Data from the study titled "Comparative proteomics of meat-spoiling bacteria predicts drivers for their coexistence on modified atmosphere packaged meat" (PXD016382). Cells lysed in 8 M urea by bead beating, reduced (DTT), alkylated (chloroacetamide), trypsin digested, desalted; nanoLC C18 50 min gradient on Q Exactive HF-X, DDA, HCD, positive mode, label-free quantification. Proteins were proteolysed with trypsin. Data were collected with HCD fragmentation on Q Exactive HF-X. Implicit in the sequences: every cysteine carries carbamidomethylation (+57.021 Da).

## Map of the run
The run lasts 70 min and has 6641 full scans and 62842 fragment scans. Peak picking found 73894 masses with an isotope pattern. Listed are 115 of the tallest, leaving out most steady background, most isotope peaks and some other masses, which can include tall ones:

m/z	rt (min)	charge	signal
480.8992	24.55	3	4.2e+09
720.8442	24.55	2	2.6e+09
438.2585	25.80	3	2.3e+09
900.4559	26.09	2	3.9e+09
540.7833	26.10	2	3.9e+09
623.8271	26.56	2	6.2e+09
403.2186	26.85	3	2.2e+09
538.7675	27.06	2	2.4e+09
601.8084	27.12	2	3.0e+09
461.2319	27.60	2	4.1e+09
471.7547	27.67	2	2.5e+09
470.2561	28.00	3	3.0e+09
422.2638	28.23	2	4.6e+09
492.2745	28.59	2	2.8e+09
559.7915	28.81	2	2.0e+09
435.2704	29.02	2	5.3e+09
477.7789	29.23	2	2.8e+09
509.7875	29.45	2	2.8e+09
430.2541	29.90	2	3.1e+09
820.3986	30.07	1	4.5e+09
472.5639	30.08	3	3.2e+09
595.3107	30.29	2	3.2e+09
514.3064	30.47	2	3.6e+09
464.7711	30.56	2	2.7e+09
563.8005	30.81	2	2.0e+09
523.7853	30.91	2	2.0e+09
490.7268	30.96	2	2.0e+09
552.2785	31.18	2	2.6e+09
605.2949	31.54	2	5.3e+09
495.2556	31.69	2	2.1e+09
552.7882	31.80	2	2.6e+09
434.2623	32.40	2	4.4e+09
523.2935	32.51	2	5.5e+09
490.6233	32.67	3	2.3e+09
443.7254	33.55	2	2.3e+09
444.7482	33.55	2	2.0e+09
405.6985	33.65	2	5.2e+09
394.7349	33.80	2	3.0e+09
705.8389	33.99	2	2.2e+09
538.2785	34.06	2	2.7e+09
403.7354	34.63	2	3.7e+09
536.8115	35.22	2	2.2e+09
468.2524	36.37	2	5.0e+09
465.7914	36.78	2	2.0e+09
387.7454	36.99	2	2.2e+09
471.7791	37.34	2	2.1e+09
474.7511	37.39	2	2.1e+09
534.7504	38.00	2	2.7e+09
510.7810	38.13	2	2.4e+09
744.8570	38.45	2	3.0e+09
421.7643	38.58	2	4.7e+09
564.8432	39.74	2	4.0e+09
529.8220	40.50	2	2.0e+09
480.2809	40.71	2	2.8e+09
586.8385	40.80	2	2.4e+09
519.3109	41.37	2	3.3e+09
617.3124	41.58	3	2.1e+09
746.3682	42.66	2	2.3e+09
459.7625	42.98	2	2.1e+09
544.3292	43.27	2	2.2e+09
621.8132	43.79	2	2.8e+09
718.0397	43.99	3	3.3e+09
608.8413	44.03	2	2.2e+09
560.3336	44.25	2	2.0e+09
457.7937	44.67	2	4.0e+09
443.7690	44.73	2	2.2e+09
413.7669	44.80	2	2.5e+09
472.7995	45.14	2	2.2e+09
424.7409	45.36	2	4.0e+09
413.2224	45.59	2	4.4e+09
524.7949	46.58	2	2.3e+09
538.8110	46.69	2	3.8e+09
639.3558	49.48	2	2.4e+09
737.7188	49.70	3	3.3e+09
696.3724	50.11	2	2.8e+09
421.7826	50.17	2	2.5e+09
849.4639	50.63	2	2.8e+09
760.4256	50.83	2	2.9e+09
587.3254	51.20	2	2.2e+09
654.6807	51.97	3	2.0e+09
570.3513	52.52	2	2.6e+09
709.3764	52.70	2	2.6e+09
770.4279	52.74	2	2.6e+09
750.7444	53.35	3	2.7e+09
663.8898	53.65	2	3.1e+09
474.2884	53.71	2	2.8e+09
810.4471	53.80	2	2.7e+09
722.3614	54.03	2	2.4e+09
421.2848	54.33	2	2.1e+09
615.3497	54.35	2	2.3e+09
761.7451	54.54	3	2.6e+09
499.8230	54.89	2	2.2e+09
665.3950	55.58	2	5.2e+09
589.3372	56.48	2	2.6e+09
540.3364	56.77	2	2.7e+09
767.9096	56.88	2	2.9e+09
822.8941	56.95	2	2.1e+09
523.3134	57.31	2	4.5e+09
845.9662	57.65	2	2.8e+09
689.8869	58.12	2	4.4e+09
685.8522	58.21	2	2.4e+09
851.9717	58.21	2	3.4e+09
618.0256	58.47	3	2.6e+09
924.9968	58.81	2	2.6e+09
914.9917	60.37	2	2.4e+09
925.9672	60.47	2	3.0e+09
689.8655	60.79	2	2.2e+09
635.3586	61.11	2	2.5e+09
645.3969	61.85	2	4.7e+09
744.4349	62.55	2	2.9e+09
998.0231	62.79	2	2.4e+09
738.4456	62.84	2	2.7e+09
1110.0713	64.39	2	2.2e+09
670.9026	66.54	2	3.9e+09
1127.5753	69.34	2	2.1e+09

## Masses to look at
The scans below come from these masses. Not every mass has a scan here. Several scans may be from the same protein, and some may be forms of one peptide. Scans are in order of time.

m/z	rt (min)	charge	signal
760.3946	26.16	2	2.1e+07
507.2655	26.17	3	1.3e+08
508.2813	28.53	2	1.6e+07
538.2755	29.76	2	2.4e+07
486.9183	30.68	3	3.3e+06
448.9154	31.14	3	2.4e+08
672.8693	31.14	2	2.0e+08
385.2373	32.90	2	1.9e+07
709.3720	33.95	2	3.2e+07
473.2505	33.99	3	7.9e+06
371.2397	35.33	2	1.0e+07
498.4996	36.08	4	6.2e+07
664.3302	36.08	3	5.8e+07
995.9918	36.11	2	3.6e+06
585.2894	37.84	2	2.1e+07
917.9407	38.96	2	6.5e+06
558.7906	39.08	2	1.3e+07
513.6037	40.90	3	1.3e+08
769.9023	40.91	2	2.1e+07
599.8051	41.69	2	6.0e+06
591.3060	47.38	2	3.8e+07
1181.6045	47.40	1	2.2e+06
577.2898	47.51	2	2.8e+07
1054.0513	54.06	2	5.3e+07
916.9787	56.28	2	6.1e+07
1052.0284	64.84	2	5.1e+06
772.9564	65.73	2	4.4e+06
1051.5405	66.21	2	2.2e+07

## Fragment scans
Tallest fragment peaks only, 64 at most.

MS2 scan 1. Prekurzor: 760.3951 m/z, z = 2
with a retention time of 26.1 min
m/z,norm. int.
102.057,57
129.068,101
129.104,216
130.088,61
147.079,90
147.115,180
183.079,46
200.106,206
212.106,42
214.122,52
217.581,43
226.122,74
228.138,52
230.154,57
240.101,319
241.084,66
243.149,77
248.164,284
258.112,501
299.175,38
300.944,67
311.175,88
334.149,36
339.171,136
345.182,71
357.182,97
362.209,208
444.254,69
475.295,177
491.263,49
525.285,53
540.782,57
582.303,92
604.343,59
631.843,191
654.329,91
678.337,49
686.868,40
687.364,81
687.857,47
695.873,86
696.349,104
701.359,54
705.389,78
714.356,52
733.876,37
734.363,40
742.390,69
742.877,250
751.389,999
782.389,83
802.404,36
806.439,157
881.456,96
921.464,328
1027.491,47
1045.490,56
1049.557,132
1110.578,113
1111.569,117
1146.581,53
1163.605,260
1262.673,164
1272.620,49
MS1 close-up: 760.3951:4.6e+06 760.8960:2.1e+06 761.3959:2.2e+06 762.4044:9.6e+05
Best match: EQVNKDTTELNTK (confident, 99%)
From: 3D domain-containing protein (RAK27_02780, A0AAW9JVB1)
Assigned peaks: a1+ at 102.06, y1-H2O+ at 129.10, y1-NH3+ at 130.09, y1+ at 147.12, internal VN at 214.12, internal QV at 228.14, y2-H2O+ at 230.15, b2-H2O+ at 240.10, b2-NH3+ at 241.08, internal NK at 243.15, y2+ at 248.16, b2+ at 258.11, b3-H2O+ at 339.17, y3-NH3+ at 345.18, b3+ at 357.18, y3+ at 362.21, y4+ at 475.30, y9++ at 525.29, y10++ at 582.30, y5+ at 604.34, y11++ at 631.84, b12-H2O++ at 678.34, y12-H2O++ at 686.87, y12++ at 695.87, y6+ at 705.39, b6+ at 714.36, prec-H2O++ at 751.39, y7+ at 806.44, y8+ at 921.46, b9-H2O+ at 1027.49, b9+ at 1045.49, y9+ at 1049.56, y10-NH3+ at 1146.58, y10+ at 1163.61, y11+ at 1262.67, b11+ at 1272.62

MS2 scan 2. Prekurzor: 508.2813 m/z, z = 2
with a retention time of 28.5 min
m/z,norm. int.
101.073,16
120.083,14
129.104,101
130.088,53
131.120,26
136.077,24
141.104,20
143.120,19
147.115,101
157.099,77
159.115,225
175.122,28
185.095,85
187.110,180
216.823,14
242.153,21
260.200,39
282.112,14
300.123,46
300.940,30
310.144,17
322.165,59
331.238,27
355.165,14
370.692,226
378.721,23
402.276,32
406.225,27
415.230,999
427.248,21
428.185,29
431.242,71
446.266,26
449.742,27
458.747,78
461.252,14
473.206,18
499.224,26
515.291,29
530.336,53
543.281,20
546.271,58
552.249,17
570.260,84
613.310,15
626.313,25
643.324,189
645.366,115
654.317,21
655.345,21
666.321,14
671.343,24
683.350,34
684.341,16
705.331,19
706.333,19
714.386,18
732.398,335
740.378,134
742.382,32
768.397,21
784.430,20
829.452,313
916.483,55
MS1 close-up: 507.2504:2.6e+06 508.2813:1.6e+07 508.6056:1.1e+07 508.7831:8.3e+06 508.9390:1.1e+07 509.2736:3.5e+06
Best match: VSPSDQAALK (confident, 99%)
From: Tyrosine-protein phosphatase (RAK27_10995, A0AAW9K7F6)
Assigned peaks: Imm-Q at 101.07, y1-H2O+ at 129.10, y1-NH3+ at 130.09, y1+ at 147.12, internal SP-CO at 157.10, a2+ at 159.12, internal SP at 185.10, b2+ at 187.11, y2+ at 260.20, internal PSD-H2O at 282.11, internal PSD at 300.12, y3+ at 331.24, y4+ at 402.28, y8-H2O++ at 406.23, y8++ at 415.23, internal PSDQ at 428.19, y9-H2O++ at 449.74, y9++ at 458.75, internal PSDQA at 499.22, y5+ at 530.34, internal PSDQAA at 570.26, y6+ at 645.37, y7-H2O+ at 714.39, y7+ at 732.40, y8+ at 829.45, y9+ at 916.48

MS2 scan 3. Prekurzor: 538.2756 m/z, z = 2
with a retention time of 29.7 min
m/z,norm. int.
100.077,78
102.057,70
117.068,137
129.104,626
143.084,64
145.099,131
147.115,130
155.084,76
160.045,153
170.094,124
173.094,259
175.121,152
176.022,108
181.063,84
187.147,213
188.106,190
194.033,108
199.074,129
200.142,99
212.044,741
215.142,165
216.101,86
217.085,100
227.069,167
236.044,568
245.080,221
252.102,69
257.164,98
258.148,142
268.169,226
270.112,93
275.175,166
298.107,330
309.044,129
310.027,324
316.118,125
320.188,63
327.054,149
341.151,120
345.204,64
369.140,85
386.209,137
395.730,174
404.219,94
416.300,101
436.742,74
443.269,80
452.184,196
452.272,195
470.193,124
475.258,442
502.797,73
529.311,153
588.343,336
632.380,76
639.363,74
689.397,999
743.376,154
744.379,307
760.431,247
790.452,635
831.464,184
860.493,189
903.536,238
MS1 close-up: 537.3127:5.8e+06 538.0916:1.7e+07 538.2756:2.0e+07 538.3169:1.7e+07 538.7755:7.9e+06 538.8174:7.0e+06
Best match: EDAATLAEQK (confident, 99%)
From: 3D domain-containing protein (RAK27_02780, A0AAW9JVB1)
Assigned peaks: a1+ at 102.06, y1-H2O+ at 129.10, y1+ at 147.12, a2+ at 217.09, b2-H2O+ at 227.07, b2+ at 245.08, y2-H2O+ at 257.16, y2-NH3+ at 258.15, y2+ at 275.18, b3-H2O+ at 298.11, b3+ at 316.12, y6++ at 345.20, y3-H2O+ at 386.21, y3+ at 404.22, b5-H2O+ at 470.19, y4+ at 475.26, y5+ at 588.34, y6+ at 689.40, y7+ at 760.43, y8+ at 831.46

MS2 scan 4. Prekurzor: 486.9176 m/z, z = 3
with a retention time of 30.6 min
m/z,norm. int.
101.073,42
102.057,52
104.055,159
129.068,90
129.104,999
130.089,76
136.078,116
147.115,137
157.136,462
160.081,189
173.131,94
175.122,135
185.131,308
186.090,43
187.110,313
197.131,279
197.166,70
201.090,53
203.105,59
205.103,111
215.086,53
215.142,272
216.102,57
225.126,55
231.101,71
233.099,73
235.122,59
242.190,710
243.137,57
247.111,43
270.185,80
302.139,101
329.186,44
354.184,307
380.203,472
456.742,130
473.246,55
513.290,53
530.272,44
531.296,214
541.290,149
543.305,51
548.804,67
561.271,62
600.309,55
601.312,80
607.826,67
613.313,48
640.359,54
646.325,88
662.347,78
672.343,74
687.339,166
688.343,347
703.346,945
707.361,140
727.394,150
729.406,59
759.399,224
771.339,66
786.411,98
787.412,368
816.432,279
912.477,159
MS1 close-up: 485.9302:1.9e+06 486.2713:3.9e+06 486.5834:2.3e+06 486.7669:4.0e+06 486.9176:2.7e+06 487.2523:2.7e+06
Best match: ISTFSTNANTTSSK (tentative, 60%) or something unlisted (tentative, 40%)
From: PTS beta-glucoside transporter subunit EIIBCA (CNY62_05190, A0A1D2L529, Brochothrix thermosphacta), if the peptide is right
Assigned peaks: y1-NH3+ at 130.09, y1+ at 147.12, a2+ at 173.13, y4-NH3++ at 203.11

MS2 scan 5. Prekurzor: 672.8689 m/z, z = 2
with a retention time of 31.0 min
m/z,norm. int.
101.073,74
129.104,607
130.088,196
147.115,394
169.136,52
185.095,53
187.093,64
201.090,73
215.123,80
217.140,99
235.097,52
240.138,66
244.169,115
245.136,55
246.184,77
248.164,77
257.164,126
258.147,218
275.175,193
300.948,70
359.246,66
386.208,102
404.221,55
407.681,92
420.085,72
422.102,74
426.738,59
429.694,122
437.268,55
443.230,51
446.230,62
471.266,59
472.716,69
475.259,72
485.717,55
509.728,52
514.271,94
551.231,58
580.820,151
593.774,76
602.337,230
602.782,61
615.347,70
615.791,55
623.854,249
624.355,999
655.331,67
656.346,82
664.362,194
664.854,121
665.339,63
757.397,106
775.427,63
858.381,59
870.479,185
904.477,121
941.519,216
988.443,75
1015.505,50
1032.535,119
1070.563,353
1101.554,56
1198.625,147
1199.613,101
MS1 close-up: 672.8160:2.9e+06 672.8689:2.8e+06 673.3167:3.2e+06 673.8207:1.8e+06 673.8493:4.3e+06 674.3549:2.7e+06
Against scan 3, this peptide measures about 269.19 Da heavier. Recurring here: that scan's y1+, y2+, y3+ and y4+. Moved by the same mass: that scan's b2+ to 514.27 (b4+ here).
Best match: LREDAATLAEQK (confident, 99%)
From: 3D domain-containing protein (RAK27_02780, A0AAW9JVB1)
Assigned peaks: Imm-Q at 101.07, y1-H2O+ at 129.10, y1-NH3+ at 130.09, y1+ at 147.12, y2-H2O+ at 257.16, y2-NH3+ at 258.15, y2+ at 275.18, y3-H2O+ at 386.21, y3+ at 404.22, b8-H2O++ at 426.74, b9++ at 471.27, y4+ at 475.26, b4+ at 514.27, b6+ at 656.35, prec-NH3++ at 664.36, b7+ at 757.40, b8+ at 870.48, b9+ at 941.52, b10+ at 1070.56, b11+ at 1198.63

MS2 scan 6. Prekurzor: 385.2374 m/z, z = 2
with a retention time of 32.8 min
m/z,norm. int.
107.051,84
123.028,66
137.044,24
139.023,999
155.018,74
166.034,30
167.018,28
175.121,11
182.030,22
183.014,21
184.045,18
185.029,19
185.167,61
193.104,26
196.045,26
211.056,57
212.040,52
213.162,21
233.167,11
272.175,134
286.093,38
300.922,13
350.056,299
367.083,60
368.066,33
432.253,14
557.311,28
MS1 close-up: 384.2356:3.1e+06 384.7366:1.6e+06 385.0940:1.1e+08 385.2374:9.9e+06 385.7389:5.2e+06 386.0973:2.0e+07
Best match: unknown

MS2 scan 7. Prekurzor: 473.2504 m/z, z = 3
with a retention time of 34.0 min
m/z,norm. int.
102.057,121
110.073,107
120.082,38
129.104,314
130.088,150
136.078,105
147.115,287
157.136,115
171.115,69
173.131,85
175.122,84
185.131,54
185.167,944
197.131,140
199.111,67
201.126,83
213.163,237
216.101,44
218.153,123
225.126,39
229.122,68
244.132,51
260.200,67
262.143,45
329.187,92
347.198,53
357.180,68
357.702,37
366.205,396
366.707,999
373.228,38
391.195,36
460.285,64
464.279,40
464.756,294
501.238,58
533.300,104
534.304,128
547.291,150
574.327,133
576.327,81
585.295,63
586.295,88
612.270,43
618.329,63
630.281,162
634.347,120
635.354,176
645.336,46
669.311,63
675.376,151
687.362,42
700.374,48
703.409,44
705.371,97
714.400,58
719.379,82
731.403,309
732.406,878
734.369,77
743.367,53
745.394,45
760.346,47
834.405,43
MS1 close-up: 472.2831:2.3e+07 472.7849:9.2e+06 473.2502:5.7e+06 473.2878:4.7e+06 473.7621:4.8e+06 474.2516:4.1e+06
Best match: KDQEELTNLEAK (confident, 99%)
From: 3D domain-containing protein (RAK27_02780, A0AAW9JVB1)
Assigned peaks: Imm-E at 102.06, y1-H2O+ at 129.10, y1-NH3+ at 130.09, y1+ at 147.12, y2-NH3+ at 201.13, y2+ at 218.15, b2+ at 244.13, y3-H2O+ at 329.19, y3+ at 347.20, y4+ at 460.29, b4+ at 501.24, y5+ at 574.33, b5-H2O+ at 612.27, b5+ at 630.28, y6+ at 675.38, b6+ at 743.37

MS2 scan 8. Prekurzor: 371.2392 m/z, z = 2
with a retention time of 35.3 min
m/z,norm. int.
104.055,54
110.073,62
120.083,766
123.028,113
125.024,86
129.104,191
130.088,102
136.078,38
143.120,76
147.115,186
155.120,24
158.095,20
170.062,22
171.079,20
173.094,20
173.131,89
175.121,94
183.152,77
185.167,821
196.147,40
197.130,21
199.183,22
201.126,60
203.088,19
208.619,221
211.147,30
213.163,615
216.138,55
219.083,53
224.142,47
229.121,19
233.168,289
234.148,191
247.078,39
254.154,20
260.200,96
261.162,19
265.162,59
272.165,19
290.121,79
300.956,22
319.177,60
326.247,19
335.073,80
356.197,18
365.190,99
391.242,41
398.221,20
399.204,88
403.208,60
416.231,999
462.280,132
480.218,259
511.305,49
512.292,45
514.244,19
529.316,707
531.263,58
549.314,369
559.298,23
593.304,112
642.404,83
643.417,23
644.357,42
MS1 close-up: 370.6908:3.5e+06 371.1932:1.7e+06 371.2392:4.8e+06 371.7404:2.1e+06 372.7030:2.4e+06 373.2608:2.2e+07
Best match: VILPGSR (tentative, 60%) or VIPIGSR (doubtful, 15%) or something unlisted (doubtful, 25%)
Assigned peaks for the leading candidate: y1-NH3+ at 158.10, y1+ at 175.12, internal LP-CO at 183.15, a2+ at 185.17, y4++ at 208.62, internal LP at 211.15, b2+ at 213.16, y5++ at 265.16, y3+ at 319.18, b3+ at 326.25, y4-H2O+ at 398.22, y4-NH3+ at 399.20, y4+ at 416.23, y5-H2O+ at 511.31, y5-NH3+ at 512.29, y5+ at 529.32, y6+ at 642.40

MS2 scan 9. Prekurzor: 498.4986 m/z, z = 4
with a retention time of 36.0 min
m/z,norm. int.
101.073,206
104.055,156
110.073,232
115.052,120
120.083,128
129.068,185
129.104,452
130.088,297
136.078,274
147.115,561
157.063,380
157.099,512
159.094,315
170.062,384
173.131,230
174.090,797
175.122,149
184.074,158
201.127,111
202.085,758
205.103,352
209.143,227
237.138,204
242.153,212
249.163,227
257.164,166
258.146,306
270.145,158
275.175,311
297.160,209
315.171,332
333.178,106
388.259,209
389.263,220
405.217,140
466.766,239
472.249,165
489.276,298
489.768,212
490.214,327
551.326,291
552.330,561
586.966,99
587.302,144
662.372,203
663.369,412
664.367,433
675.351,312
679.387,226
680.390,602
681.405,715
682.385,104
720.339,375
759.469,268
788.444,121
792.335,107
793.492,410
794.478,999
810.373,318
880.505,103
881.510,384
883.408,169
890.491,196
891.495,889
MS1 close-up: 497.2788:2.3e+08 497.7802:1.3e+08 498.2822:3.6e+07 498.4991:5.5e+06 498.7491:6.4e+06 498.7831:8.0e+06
Best match: TMDENKDALNALDEQKR (tentative, 50%) or something unlisted (tentative, 50%)
From: 3D domain-containing protein (RAK27_02780, A0AAW9JVB1), if the peptide is right
Assigned peaks: Imm-M at 104.06, y1+ at 175.12, a2+ at 205.10, y15+++ at 586.97, y15+++ M+1 at 587.30, y5+ at 675.35

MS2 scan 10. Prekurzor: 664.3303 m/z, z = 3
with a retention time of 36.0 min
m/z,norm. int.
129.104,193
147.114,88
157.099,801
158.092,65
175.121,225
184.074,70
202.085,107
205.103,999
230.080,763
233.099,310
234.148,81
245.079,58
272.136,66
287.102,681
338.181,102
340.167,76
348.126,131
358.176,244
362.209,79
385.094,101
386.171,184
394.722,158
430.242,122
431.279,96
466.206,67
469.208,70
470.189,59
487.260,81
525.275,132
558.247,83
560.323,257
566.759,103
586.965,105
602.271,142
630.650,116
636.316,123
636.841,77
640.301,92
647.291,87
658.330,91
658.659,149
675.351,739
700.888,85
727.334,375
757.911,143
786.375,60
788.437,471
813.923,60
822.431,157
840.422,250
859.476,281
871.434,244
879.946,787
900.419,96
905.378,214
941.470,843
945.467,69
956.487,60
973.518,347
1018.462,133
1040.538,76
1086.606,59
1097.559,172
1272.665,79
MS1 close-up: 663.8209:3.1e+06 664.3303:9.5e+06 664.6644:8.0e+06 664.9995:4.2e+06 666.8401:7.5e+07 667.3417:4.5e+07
Best match: TMDENKDALNALDEQKR (confident, 99%)
From: 3D domain-containing protein (RAK27_02780, A0AAW9JVB1)
Assigned peaks: y1-NH3+ at 158.09, y1+ at 175.12, a2+ at 205.10, b2+ at 233.10, internal DE at 245.08, y5++ at 338.18, b3+ at 348.13, internal NKD at 358.18, y6++ at 394.72, y7++ at 430.24, y3+ at 431.28, y8++ at 487.26, b10-NH3++ at 558.25, y4+ at 560.32, b10++ at 566.76, y15+++ at 586.97, y16+++ at 630.65, y11++ at 636.84, prec-H2O+++ at 658.33, prec-NH3+++ at 658.66, y5+ at 675.35, y12++ at 700.89, y13++ at 757.91, y6+ at 788.44, y14-NH3++ at 813.92, y14++ at 822.43, y7+ at 859.48, y15-NH3++ at 871.43, y15++ at 879.95, b16-NH3++ at 900.42, b8+ at 905.38, y16++ at 945.47, y8-NH3+ at 956.49, y8+ at 973.52, b9+ at 1018.46, y9+ at 1086.61, y11+ at 1272.67
Probable co-eluting peptide: NDGVTLSDYQSK [z=2] - y1+ at 147.11, b2+ at 230.08, y2+ at 234.15, b3+ at 287.10, y3+ at 362.21, b4+ at 386.17, y4+ at 525.28, y5+ at 640.30, y6+ at 727.33, y7+ at 840.42, y8+ at 941.47, y9+ at 1040.54, y10+ at 1097.56

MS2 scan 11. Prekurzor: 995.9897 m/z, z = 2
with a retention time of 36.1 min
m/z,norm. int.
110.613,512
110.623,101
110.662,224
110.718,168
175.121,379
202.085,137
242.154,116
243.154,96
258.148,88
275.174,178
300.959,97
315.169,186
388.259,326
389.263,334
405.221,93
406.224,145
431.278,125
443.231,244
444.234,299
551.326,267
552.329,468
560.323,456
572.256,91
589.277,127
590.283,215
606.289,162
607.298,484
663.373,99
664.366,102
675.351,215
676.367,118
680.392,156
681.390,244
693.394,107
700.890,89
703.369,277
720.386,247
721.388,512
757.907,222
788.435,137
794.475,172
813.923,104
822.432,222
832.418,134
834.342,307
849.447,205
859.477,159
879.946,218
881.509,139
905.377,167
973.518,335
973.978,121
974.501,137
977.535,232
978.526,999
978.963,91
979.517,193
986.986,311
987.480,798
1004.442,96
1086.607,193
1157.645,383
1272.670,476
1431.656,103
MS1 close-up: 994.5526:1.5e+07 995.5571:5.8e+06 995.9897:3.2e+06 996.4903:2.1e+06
The same neutral mass as scan 10, at another charge and at about the same time. Shared peaks include that scan's y7+, y8+, y9+, y11+, y12++, y13++, y14++ and y15++.
Best match: TMDENKDALNALDEQKR (confident, 99%)
From: 3D domain-containing protein (RAK27_02780, A0AAW9JVB1)
Assigned peaks: y1+ at 175.12, internal KDA at 315.17, y3+ at 431.28, y4+ at 560.32, y5+ at 675.35, y12++ at 700.89, y13++ at 757.91, y6+ at 788.44, y14-NH3++ at 813.92, y14++ at 822.43, b7+ at 834.34, y7+ at 859.48, y15++ at 879.95, b8+ at 905.38, y8+ at 973.52, prec-H2O++ at 986.99, prec-NH3++ at 987.48, y9+ at 1086.61, y10+ at 1157.65, y11+ at 1272.67, b13+ at 1431.66

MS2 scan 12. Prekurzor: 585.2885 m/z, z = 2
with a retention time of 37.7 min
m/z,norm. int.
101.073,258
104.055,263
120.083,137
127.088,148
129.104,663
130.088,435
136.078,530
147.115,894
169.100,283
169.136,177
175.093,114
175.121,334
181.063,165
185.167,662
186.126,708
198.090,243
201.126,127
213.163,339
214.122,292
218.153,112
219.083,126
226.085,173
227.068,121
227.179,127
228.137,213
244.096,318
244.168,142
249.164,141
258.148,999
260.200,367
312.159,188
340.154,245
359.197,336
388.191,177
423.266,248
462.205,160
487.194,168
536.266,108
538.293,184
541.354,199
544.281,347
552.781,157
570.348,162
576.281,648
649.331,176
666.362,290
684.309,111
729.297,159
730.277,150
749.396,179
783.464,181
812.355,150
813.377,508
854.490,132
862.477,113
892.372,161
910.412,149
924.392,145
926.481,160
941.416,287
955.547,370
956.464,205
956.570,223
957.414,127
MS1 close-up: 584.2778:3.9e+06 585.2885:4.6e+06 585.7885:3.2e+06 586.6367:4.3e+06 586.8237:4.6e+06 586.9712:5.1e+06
Best match: QDIM[+15.9949]QDYLK (confident, 99%)
From: Tyrosine-protein phosphatase (RAK27_10995, A0AAW9K7F6)
Assigned peaks: a1+ at 101.07, Imm-M at 104.06, y1-H2O+ at 129.10, y1-NH3+ at 130.09, Imm-Y at 136.08, y1+ at 147.12, b2-H2O+ at 226.09, b2-NH3+ at 227.07, b2+ at 244.10, y2+ at 260.20, b3-NH3+ at 340.15, y3+ at 423.27, b4-NH3+ at 487.19, y4+ at 538.29, prec-H2O++ at 576.28, y5-NH3+ at 649.33, b6-H2O+ at 729.30, b6-NH3+ at 730.28, y6-CH4SO+ at 749.40, y7-CH4SO+ at 862.48, y7+ at 926.48

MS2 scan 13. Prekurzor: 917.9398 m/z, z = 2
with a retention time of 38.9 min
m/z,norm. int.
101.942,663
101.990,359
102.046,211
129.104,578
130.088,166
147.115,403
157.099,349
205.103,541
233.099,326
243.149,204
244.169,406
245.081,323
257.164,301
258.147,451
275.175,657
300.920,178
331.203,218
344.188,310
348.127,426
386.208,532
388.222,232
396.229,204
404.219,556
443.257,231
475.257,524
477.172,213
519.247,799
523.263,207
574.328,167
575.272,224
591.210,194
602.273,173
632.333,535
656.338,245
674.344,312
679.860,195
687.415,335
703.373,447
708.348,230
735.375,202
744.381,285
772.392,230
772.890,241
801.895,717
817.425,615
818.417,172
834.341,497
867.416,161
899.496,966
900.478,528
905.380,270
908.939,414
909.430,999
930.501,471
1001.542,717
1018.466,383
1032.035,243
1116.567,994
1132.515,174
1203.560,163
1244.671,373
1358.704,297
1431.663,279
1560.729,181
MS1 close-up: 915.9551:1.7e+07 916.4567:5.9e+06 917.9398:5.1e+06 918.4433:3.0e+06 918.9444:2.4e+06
Relative to scan 11, the neutral mass is about 156.10 Da lighter. The peaks in common include that scan's b7+, b8+ and b13+. Moved by the same mass: scan 11's y3+ to 275.18 (y2+ here), y4+ to 404.22 (y3+ here), y5+ to 519.25 (y4+ here), y6+ to 632.33 (y5+ here), y7+ to 703.37 (y6+ here).
Best match: TMDENKDALNALDEQK (confident, 99%)
From: 3D domain-containing protein (RAK27_02780, A0AAW9JVB1)
Assigned peaks: y1-H2O+ at 129.10, y1-NH3+ at 130.09, y1+ at 147.12, a2+ at 205.10, b2+ at 233.10, internal NK at 243.15, internal DE at 245.08, y2-H2O+ at 257.16, y2-NH3+ at 258.15, y2+ at 275.18, b3+ at 348.13, y3-H2O+ at 386.21, y3+ at 404.22, b4+ at 477.17, y4+ at 519.25, b11++ at 602.27, y5+ at 632.33, y12++ at 679.86, y6+ at 703.37, y13-H2O++ at 735.38, y13++ at 744.38, y14++ at 801.90, b7+ at 834.34, y15++ at 867.42, b8+ at 905.38, prec-H2O++ at 908.94, prec-NH3++ at 909.43, y8+ at 930.50, y9+ at 1001.54, b9+ at 1018.47, y10+ at 1116.57, b10+ at 1132.52, y11+ at 1244.67, y12+ at 1358.70, b13+ at 1431.66

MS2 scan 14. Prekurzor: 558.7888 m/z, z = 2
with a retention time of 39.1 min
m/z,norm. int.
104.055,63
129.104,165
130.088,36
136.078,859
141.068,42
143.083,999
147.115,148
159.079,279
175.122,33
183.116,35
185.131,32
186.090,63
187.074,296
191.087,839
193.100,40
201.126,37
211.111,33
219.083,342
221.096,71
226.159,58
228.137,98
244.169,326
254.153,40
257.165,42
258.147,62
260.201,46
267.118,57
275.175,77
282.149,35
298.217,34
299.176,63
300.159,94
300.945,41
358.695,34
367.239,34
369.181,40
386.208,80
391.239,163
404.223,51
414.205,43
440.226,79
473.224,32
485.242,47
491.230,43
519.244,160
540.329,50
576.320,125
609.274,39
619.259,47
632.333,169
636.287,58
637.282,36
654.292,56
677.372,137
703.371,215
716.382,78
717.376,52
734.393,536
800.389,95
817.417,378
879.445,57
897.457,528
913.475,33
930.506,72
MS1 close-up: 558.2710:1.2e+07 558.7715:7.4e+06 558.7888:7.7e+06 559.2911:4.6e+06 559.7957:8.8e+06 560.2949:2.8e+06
Against scan 13, this peptide measures about 718.30 Da lighter. Recurring here: scan 13's y1+, y2+, y3+, y4+, y5+, y6+ and y8+. Moved by the same mass: that scan's b8+ to 187.07 (b2+ here), b9+ to 300.16 (b3+ here), b10+ to 414.21 (b4+ here).
Best match: DALNALDEQK (confident, 99%)
From: 3D domain-containing protein (RAK27_02780, A0AAW9JVB1)
Assigned peaks: y1-H2O+ at 129.10, y1-NH3+ at 130.09, y1+ at 147.12, a2+ at 159.08, b2+ at 187.07, y2-H2O+ at 257.17, y2-NH3+ at 258.15, y2+ at 275.18, b3-H2O+ at 282.15, internal ALN at 299.18, b3+ at 300.16, y3-H2O+ at 386.21, y3+ at 404.22, b4+ at 414.21, b5+ at 485.24, y4+ at 519.24, y5+ at 632.33, y6+ at 703.37, y7-NH3+ at 800.39, y7+ at 817.42, y8-NH3+ at 913.48, y8+ at 930.51

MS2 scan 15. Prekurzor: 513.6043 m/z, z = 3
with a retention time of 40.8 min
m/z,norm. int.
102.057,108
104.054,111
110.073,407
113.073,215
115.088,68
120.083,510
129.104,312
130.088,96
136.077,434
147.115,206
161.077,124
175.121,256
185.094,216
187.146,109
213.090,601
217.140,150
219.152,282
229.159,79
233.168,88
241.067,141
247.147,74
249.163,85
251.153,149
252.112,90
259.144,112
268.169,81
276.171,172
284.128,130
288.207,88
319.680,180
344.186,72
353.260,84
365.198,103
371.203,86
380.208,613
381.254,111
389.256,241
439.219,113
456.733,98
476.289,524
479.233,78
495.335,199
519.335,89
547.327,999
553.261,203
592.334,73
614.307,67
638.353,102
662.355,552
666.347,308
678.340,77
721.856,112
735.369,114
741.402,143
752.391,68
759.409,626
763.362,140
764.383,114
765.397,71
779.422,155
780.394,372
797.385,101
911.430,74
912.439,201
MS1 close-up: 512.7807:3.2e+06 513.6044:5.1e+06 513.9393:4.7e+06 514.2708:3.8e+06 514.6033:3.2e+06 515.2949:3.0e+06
Best match: GMLHNLNPDASITR (confident, 99%)
From: Tyrosine-protein phosphatase (RAK27_10995, A0AAW9K7F6)
Assigned peaks: Imm-M at 104.05, Imm-H at 110.07, a2+ at 161.08, y1+ at 175.12, internal PD-CO at 185.09, internal PD at 213.09, internal LH at 251.15, internal HN at 252.11, y2-NH3+ at 259.14, y2+ at 276.17, internal PDA at 284.13, internal LHN at 365.20, y7-H2O++ at 371.20, y7++ at 380.21, y3+ at 389.26, b4+ at 439.22, y4+ at 476.29, y5+ at 547.33, b5+ at 553.26, a6+ at 638.35, y6+ at 662.36, b6+ at 666.35, y7-H2O+ at 741.40, y7+ at 759.41, b7-NH3+ at 763.36, b7+ at 780.39

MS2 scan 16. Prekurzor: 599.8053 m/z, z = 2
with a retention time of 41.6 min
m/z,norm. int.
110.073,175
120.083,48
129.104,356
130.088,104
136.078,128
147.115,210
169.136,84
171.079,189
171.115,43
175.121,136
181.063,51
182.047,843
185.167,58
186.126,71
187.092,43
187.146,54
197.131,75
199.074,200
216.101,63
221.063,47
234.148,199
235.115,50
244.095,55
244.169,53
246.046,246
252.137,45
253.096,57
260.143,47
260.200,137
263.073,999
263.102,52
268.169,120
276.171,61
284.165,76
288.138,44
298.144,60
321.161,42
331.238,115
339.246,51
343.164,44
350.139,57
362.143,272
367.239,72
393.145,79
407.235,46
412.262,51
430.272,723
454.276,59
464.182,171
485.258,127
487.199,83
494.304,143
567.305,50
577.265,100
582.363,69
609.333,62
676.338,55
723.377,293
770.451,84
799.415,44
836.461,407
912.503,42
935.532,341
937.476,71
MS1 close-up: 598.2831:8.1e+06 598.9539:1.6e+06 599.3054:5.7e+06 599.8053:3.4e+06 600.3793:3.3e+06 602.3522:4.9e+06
Best match: DM[+15.9949]VINDYAIK picked at isotope +1 (confident, 99%)
From: Tyrosine-protein phosphatase (RAK27_10995, A0AAW9K7F6)
Assigned peaks: y1-H2O+ at 129.10, y1-NH3+ at 130.09, Imm-Y at 136.08, y1+ at 147.12, b2-CH4SO+ at 199.07, y2+ at 260.20, b2+ at 263.07, b3-CH4SO+ at 298.14, y3+ at 331.24, internal IND at 343.16, internal DYA at 350.14, b3+ at 362.14, internal NDY at 393.15, internal NDYA at 464.18, y4+ at 494.30, prec-CH4SO++ at 567.31, y5+ at 609.33, y6+ at 723.38, y7+ at 836.46, y8+ at 935.53

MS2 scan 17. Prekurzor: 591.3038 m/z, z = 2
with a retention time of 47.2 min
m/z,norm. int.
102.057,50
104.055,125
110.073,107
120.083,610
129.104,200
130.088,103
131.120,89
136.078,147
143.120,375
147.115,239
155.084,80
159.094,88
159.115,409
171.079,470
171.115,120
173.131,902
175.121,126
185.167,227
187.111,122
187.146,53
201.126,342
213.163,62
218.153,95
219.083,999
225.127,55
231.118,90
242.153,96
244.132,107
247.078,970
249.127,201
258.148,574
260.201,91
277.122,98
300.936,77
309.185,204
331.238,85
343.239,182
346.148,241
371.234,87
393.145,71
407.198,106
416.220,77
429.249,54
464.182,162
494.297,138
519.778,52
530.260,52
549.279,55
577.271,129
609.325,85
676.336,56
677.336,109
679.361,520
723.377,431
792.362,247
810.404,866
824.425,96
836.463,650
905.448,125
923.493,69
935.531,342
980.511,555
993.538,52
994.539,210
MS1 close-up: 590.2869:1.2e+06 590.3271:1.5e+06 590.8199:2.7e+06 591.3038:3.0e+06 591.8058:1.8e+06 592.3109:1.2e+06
Best match: DMVINDYAIK (confident, 99%)
From: Tyrosine-protein phosphatase (RAK27_10995, A0AAW9K7F6)
Assigned peaks: Imm-M at 104.06, y1-H2O+ at 129.10, y1-NH3+ at 130.09, Imm-Y at 136.08, y1+ at 147.12, a2+ at 219.08, b2+ at 247.08, y2+ at 260.20, y3+ at 331.24, b3+ at 346.15, internal NDY at 393.15, internal NDYA at 464.18, y6+ at 723.38, y7+ at 836.46, y8+ at 935.53
Probable co-eluting peptide: EFIDFNGPDK [z=2] - b2+ at 277.12, y4+ at 416.22, y5+ at 530.26, y6+ at 677.34, y7+ at 792.36, y8+ at 905.45

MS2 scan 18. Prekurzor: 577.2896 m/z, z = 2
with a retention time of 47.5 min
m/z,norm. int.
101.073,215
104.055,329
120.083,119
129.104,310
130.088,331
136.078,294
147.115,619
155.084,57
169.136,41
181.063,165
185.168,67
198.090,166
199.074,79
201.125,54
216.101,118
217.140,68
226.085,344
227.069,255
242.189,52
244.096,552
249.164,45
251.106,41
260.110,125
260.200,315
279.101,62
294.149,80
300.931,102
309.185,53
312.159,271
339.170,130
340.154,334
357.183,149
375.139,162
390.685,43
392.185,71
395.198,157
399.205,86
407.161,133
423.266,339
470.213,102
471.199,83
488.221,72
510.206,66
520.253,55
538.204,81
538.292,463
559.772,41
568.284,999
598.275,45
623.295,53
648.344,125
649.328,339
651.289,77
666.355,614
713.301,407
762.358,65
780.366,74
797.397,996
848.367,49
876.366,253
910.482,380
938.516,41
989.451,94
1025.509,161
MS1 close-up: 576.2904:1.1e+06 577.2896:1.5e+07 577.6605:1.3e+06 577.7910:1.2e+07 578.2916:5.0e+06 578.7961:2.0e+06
Compared with scan 12, the neutral mass is about 16.00 Da lighter. Shared peaks include that scan's b2+, y1+, y2+, y3+ and y4+. Shifted by that mass: that scan's y7+ to 910.48.
Best match: QDIMQDYLK (confident, 99%)
From: Tyrosine-protein phosphatase (RAK27_10995, A0AAW9K7F6)
Assigned peaks: a1+ at 101.07, Imm-M at 104.06, y1-H2O+ at 129.10, y1-NH3+ at 130.09, Imm-Y at 136.08, y1+ at 147.12, a2+ at 216.10, b2-H2O+ at 226.09, b2-NH3+ at 227.07, y2-H2O+ at 242.19, b2+ at 244.10, internal DY-CO at 251.11, internal MQ at 260.11, y2+ at 260.20, internal DY at 279.10, b3-H2O+ at 339.17, b3-NH3+ at 340.15, b3+ at 357.18, internal MQD at 375.14, y6-NH3++ at 390.69, internal DYL at 392.19, y6++ at 399.21, internal QDY at 407.16, y3+ at 423.27, b4-H2O+ at 470.21, b4-NH3+ at 471.20, b4+ at 488.22, internal MQDY at 538.20, y4+ at 538.29, prec-H2O++ at 568.28, b5-H2O+ at 598.28, y5-H2O+ at 648.34, y5-NH3+ at 649.33, y5+ at 666.36, b6-H2O+ at 713.30, y6-NH3+ at 780.37, y6+ at 797.40, b7-H2O+ at 876.37, y7+ at 910.48, b8-H2O+ at 989.45, y8+ at 1025.51

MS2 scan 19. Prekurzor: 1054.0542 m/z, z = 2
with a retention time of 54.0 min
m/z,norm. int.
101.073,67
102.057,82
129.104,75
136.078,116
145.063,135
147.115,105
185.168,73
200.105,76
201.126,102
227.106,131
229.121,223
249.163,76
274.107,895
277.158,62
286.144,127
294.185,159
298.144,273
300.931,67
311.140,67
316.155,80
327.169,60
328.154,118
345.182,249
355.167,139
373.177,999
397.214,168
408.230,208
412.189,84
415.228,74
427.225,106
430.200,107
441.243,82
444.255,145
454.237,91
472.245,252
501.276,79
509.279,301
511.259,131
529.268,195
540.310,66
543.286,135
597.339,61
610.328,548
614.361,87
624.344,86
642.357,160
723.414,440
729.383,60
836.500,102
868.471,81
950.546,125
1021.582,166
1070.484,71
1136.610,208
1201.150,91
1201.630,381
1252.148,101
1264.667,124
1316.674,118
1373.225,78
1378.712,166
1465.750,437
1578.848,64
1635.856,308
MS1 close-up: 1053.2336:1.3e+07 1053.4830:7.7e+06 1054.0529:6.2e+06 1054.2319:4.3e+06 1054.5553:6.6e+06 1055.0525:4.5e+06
Best match: SGEVVGLSNQDANILTTNFK (confident, 99%)
From: Tyrosine-protein phosphatase (RAK27_10995, A0AAW9K7F6)
Assigned peaks: Imm-Q at 101.07, Imm-E at 102.06, y1-H2O+ at 129.10, b2+ at 145.06, y1+ at 147.12, internal LS at 201.13, internal EV at 229.12, b3+ at 274.11, y2-NH3+ at 277.16, internal GEV at 286.14, y2+ at 294.19, a4+ at 345.18, b4-H2O+ at 355.17, b4+ at 373.18, y3+ at 408.23, b5-H2O+ at 454.24, b5+ at 472.25, a6+ at 501.28, y4+ at 509.28, b6-H2O+ at 511.26, b6+ at 529.27, y5+ at 610.33, a7+ at 614.36, b7-H2O+ at 624.34, b7+ at 642.36, y6+ at 723.41, b8+ at 729.38, y7+ at 836.50, y8+ at 950.55, y9+ at 1021.58, y10+ at 1136.61, y11+ at 1264.67, y12+ at 1378.71, y13+ at 1465.75, y15+ at 1635.86

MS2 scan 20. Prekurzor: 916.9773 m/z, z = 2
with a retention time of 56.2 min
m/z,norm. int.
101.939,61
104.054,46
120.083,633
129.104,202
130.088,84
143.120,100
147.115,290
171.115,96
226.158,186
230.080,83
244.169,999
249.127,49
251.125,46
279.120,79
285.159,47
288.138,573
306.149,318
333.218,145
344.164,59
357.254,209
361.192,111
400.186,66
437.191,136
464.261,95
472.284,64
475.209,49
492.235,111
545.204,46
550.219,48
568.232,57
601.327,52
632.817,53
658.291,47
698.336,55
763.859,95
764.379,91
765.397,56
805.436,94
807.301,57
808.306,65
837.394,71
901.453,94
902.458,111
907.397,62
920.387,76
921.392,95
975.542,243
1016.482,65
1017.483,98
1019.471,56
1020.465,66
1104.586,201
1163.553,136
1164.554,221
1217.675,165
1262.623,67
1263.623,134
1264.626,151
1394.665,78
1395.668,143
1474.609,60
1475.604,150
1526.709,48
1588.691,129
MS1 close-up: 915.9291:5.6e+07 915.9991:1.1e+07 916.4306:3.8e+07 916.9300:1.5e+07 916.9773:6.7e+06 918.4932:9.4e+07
Best match: GLNDSQLEGLNNLMSVK picked at isotope +1 (confident, 98%)
From: Tyrosine-protein phosphatase (RAK27_10995, A0AAW9K7F6)
Assigned peaks: Imm-M at 104.05, y1-H2O+ at 129.10, y1-NH3+ at 130.09, a2+ at 143.12, y1+ at 147.12, b2+ at 171.12, b3+ at 285.16, y3+ at 333.22, b4+ at 400.19, y4+ at 464.26, y14-H2O++ at 765.40, y7+ at 805.44, y9+ at 975.54, y10+ at 1104.59, y11+ at 1217.68

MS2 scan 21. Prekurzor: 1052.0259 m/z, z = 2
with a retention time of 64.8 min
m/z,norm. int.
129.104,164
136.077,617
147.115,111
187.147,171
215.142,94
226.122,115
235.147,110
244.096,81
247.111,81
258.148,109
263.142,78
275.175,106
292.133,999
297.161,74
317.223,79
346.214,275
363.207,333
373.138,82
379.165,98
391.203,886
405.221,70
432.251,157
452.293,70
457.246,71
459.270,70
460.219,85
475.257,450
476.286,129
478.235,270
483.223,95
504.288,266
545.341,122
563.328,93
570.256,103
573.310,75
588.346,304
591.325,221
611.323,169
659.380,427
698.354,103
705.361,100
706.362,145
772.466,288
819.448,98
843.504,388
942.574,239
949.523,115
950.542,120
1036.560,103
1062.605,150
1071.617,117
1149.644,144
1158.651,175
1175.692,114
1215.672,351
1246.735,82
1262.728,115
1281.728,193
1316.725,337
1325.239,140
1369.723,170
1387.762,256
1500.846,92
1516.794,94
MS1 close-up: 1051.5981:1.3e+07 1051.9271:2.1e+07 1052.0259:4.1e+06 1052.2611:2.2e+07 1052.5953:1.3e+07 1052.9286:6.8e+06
Best match: TIDQEFGSFQEYILN[+0.9840]GLK (leaning, 80%) or something unlisted (doubtful, 20%)
From: Tyrosine-protein phosphatase (RAK27_10995, A0AAW9K7F6), if the peptide is right
Assigned peaks: y1-H2O+ at 129.10, Imm-Y at 136.08, y1+ at 147.12, a2+ at 187.15, b2+ at 215.14, y3+ at 317.22, y4+ at 432.25, y5+ at 545.34, y12+ at 1369.72, y13+ at 1516.79

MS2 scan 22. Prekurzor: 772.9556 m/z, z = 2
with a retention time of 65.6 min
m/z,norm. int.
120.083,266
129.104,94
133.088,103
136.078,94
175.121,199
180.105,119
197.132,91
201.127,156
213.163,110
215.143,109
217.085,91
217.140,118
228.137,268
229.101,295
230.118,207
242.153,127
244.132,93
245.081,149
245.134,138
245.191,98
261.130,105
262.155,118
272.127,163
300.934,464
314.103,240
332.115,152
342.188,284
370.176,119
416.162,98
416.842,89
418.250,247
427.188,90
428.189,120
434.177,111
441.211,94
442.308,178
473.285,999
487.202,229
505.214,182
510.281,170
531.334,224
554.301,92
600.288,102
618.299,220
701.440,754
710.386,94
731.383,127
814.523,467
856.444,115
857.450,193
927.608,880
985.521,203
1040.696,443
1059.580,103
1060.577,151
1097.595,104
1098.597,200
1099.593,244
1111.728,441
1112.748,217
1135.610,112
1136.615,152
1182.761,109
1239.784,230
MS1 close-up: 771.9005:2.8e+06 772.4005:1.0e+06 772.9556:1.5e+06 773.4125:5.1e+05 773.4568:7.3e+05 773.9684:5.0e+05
Best match: TGM[+15.9949]GAAILLGILGVSR (confident, 99%)
From: Tyrosine-protein phosphatase (RAK27_10995, A0AAW9K7F6)
Assigned peaks: y1+ at 175.12, internal GVS at 244.13, y2+ at 262.16, b5-CH4SO+ at 370.18, b5-H2O+ at 416.16, y4+ at 418.25, b5+ at 434.18, b6-H2O+ at 487.20, b6+ at 505.21, y5+ at 531.33, b7-CH4SO+ at 554.30, b7-H2O+ at 600.29, b7+ at 618.30, y7+ at 701.44, b8+ at 731.38, y8+ at 814.52, y9+ at 927.61, y10+ at 1040.70, y11+ at 1111.73, y12+ at 1182.76, y13+ at 1239.78

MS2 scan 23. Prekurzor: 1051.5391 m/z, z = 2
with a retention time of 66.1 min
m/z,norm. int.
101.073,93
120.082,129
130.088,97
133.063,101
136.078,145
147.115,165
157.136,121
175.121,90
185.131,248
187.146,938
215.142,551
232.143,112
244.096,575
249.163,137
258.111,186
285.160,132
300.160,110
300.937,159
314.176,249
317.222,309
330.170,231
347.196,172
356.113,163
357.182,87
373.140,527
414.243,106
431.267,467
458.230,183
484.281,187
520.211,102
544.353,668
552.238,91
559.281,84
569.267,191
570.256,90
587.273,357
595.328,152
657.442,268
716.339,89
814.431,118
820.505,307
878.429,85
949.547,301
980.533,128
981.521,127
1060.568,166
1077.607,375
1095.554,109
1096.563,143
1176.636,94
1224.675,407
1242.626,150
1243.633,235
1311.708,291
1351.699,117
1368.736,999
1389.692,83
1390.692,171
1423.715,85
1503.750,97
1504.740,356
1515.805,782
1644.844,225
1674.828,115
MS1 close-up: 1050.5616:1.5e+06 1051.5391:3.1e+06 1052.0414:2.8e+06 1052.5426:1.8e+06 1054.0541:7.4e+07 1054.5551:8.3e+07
Best match: TIDQEFGSFQEYILNGLK (confident, 99%)
From: Tyrosine-protein phosphatase (RAK27_10995, A0AAW9K7F6)
Assigned peaks: Imm-Q at 101.07, Imm-F at 120.08, y1-NH3+ at 130.09, Imm-Y at 136.08, y1+ at 147.12, a2+ at 187.15, b2+ at 215.14, internal DQ at 244.10, internal QE at 258.11, internal LNG at 285.16, y3+ at 317.22, b3+ at 330.17, internal IDQ at 357.18, internal DQE at 373.14, y4-NH3+ at 414.24, y4+ at 431.27, b4+ at 458.23, internal DQEF at 520.21, y5+ at 544.35, a5+ at 559.28, b5-H2O+ at 569.27, b5+ at 587.27, y6+ at 657.44, b6-H2O+ at 716.34, y7+ at 820.51, y8+ at 949.55, y9+ at 1077.61, y10+ at 1224.68, y11+ at 1311.71, y12-NH3+ at 1351.70, y12+ at 1368.74, y13+ at 1515.81, y14+ at 1644.84

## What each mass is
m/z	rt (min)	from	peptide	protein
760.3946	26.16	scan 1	EQVNKDTTELNTK	3D domain-containing protein (A0AAW9JVB1)
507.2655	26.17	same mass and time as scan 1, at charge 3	EQVNKDTTELNTK	3D domain-containing protein (A0AAW9JVB1)
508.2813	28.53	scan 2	VSPSDQAALK	Tyrosine-protein phosphatase (A0AAW9K7F6)
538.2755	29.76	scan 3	EDAATLAEQK	3D domain-containing protein (A0AAW9JVB1)
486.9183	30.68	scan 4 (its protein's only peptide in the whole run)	ISTFSTNANTTSSK (uncertain)	PTS beta-glucoside transporter subunit EIIBCA (A0A1D2L529), if the peptide is right (rests on one peptide)
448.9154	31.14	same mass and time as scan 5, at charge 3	LREDAATLAEQK	3D domain-containing protein (A0AAW9JVB1)
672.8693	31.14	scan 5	LREDAATLAEQK	3D domain-containing protein (A0AAW9JVB1)
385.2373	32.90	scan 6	unknown	-
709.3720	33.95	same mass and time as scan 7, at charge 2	KDQEELTNLEAK	3D domain-containing protein (A0AAW9JVB1)
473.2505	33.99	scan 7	KDQEELTNLEAK	3D domain-containing protein (A0AAW9JVB1)
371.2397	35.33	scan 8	VILPGSR (uncertain)	-
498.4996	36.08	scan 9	TMDENKDALNALDEQKR (uncertain)	3D domain-containing protein (A0AAW9JVB1), if the peptide is right
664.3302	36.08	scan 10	TMDENKDALNALDEQKR	3D domain-containing protein (A0AAW9JVB1)
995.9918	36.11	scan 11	TMDENKDALNALDEQKR	3D domain-containing protein (A0AAW9JVB1)
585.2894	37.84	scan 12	QDIM[+15.9949]QDYLK	Tyrosine-protein phosphatase (A0AAW9K7F6)
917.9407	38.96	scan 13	TMDENKDALNALDEQK	3D domain-containing protein (A0AAW9JVB1)
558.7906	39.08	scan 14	DALNALDEQK	3D domain-containing protein (A0AAW9JVB1)
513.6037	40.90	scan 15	GMLHNLNPDASITR	Tyrosine-protein phosphatase (A0AAW9K7F6)
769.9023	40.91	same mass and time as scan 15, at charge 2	GMLHNLNPDASITR	Tyrosine-protein phosphatase (A0AAW9K7F6)
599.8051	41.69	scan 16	DM[+15.9949]VINDYAIK picked at isotope +1	Tyrosine-protein phosphatase (A0AAW9K7F6)
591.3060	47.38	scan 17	DMVINDYAIK	Tyrosine-protein phosphatase (A0AAW9K7F6)
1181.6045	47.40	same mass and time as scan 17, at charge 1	DMVINDYAIK	Tyrosine-protein phosphatase (A0AAW9K7F6)
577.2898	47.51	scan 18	QDIMQDYLK	Tyrosine-protein phosphatase (A0AAW9K7F6)
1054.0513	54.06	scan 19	SGEVVGLSNQDANILTTNFK	Tyrosine-protein phosphatase (A0AAW9K7F6)
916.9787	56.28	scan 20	GLNDSQLEGLNNLMSVK picked at isotope +1	Tyrosine-protein phosphatase (A0AAW9K7F6)
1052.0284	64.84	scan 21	TIDQEFGSFQEYILN[+0.9840]GLK (uncertain)	Tyrosine-protein phosphatase (A0AAW9K7F6), if the peptide is right
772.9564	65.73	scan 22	TGM[+15.9949]GAAILLGILGVSR	Tyrosine-protein phosphatase (A0AAW9K7F6)
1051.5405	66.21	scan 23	TIDQEFGSFQEYILNGLK	Tyrosine-protein phosphatase (A0AAW9K7F6)

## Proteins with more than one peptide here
- Scans 1, 3, 5, 7, 10, 11, 13 and 14: 7 peptides of 3D domain-containing protein (RAK27_02780, A0AAW9JVB1). These scans cover residues 151-187 and 194-210 of its 364 residues. Scan 9 may belong here too.
- Scans 2, 12, 15, 16, 17, 18, 19, 20, 22 and 23: 8 peptides of Tyrosine-protein phosphatase (RAK27_10995, A0AAW9K7F6). These scans cover residues 32-51, 95-108, 115-124, 152-176, 196-212 and 222-249 of its 254 residues. Scan 21 may belong here too.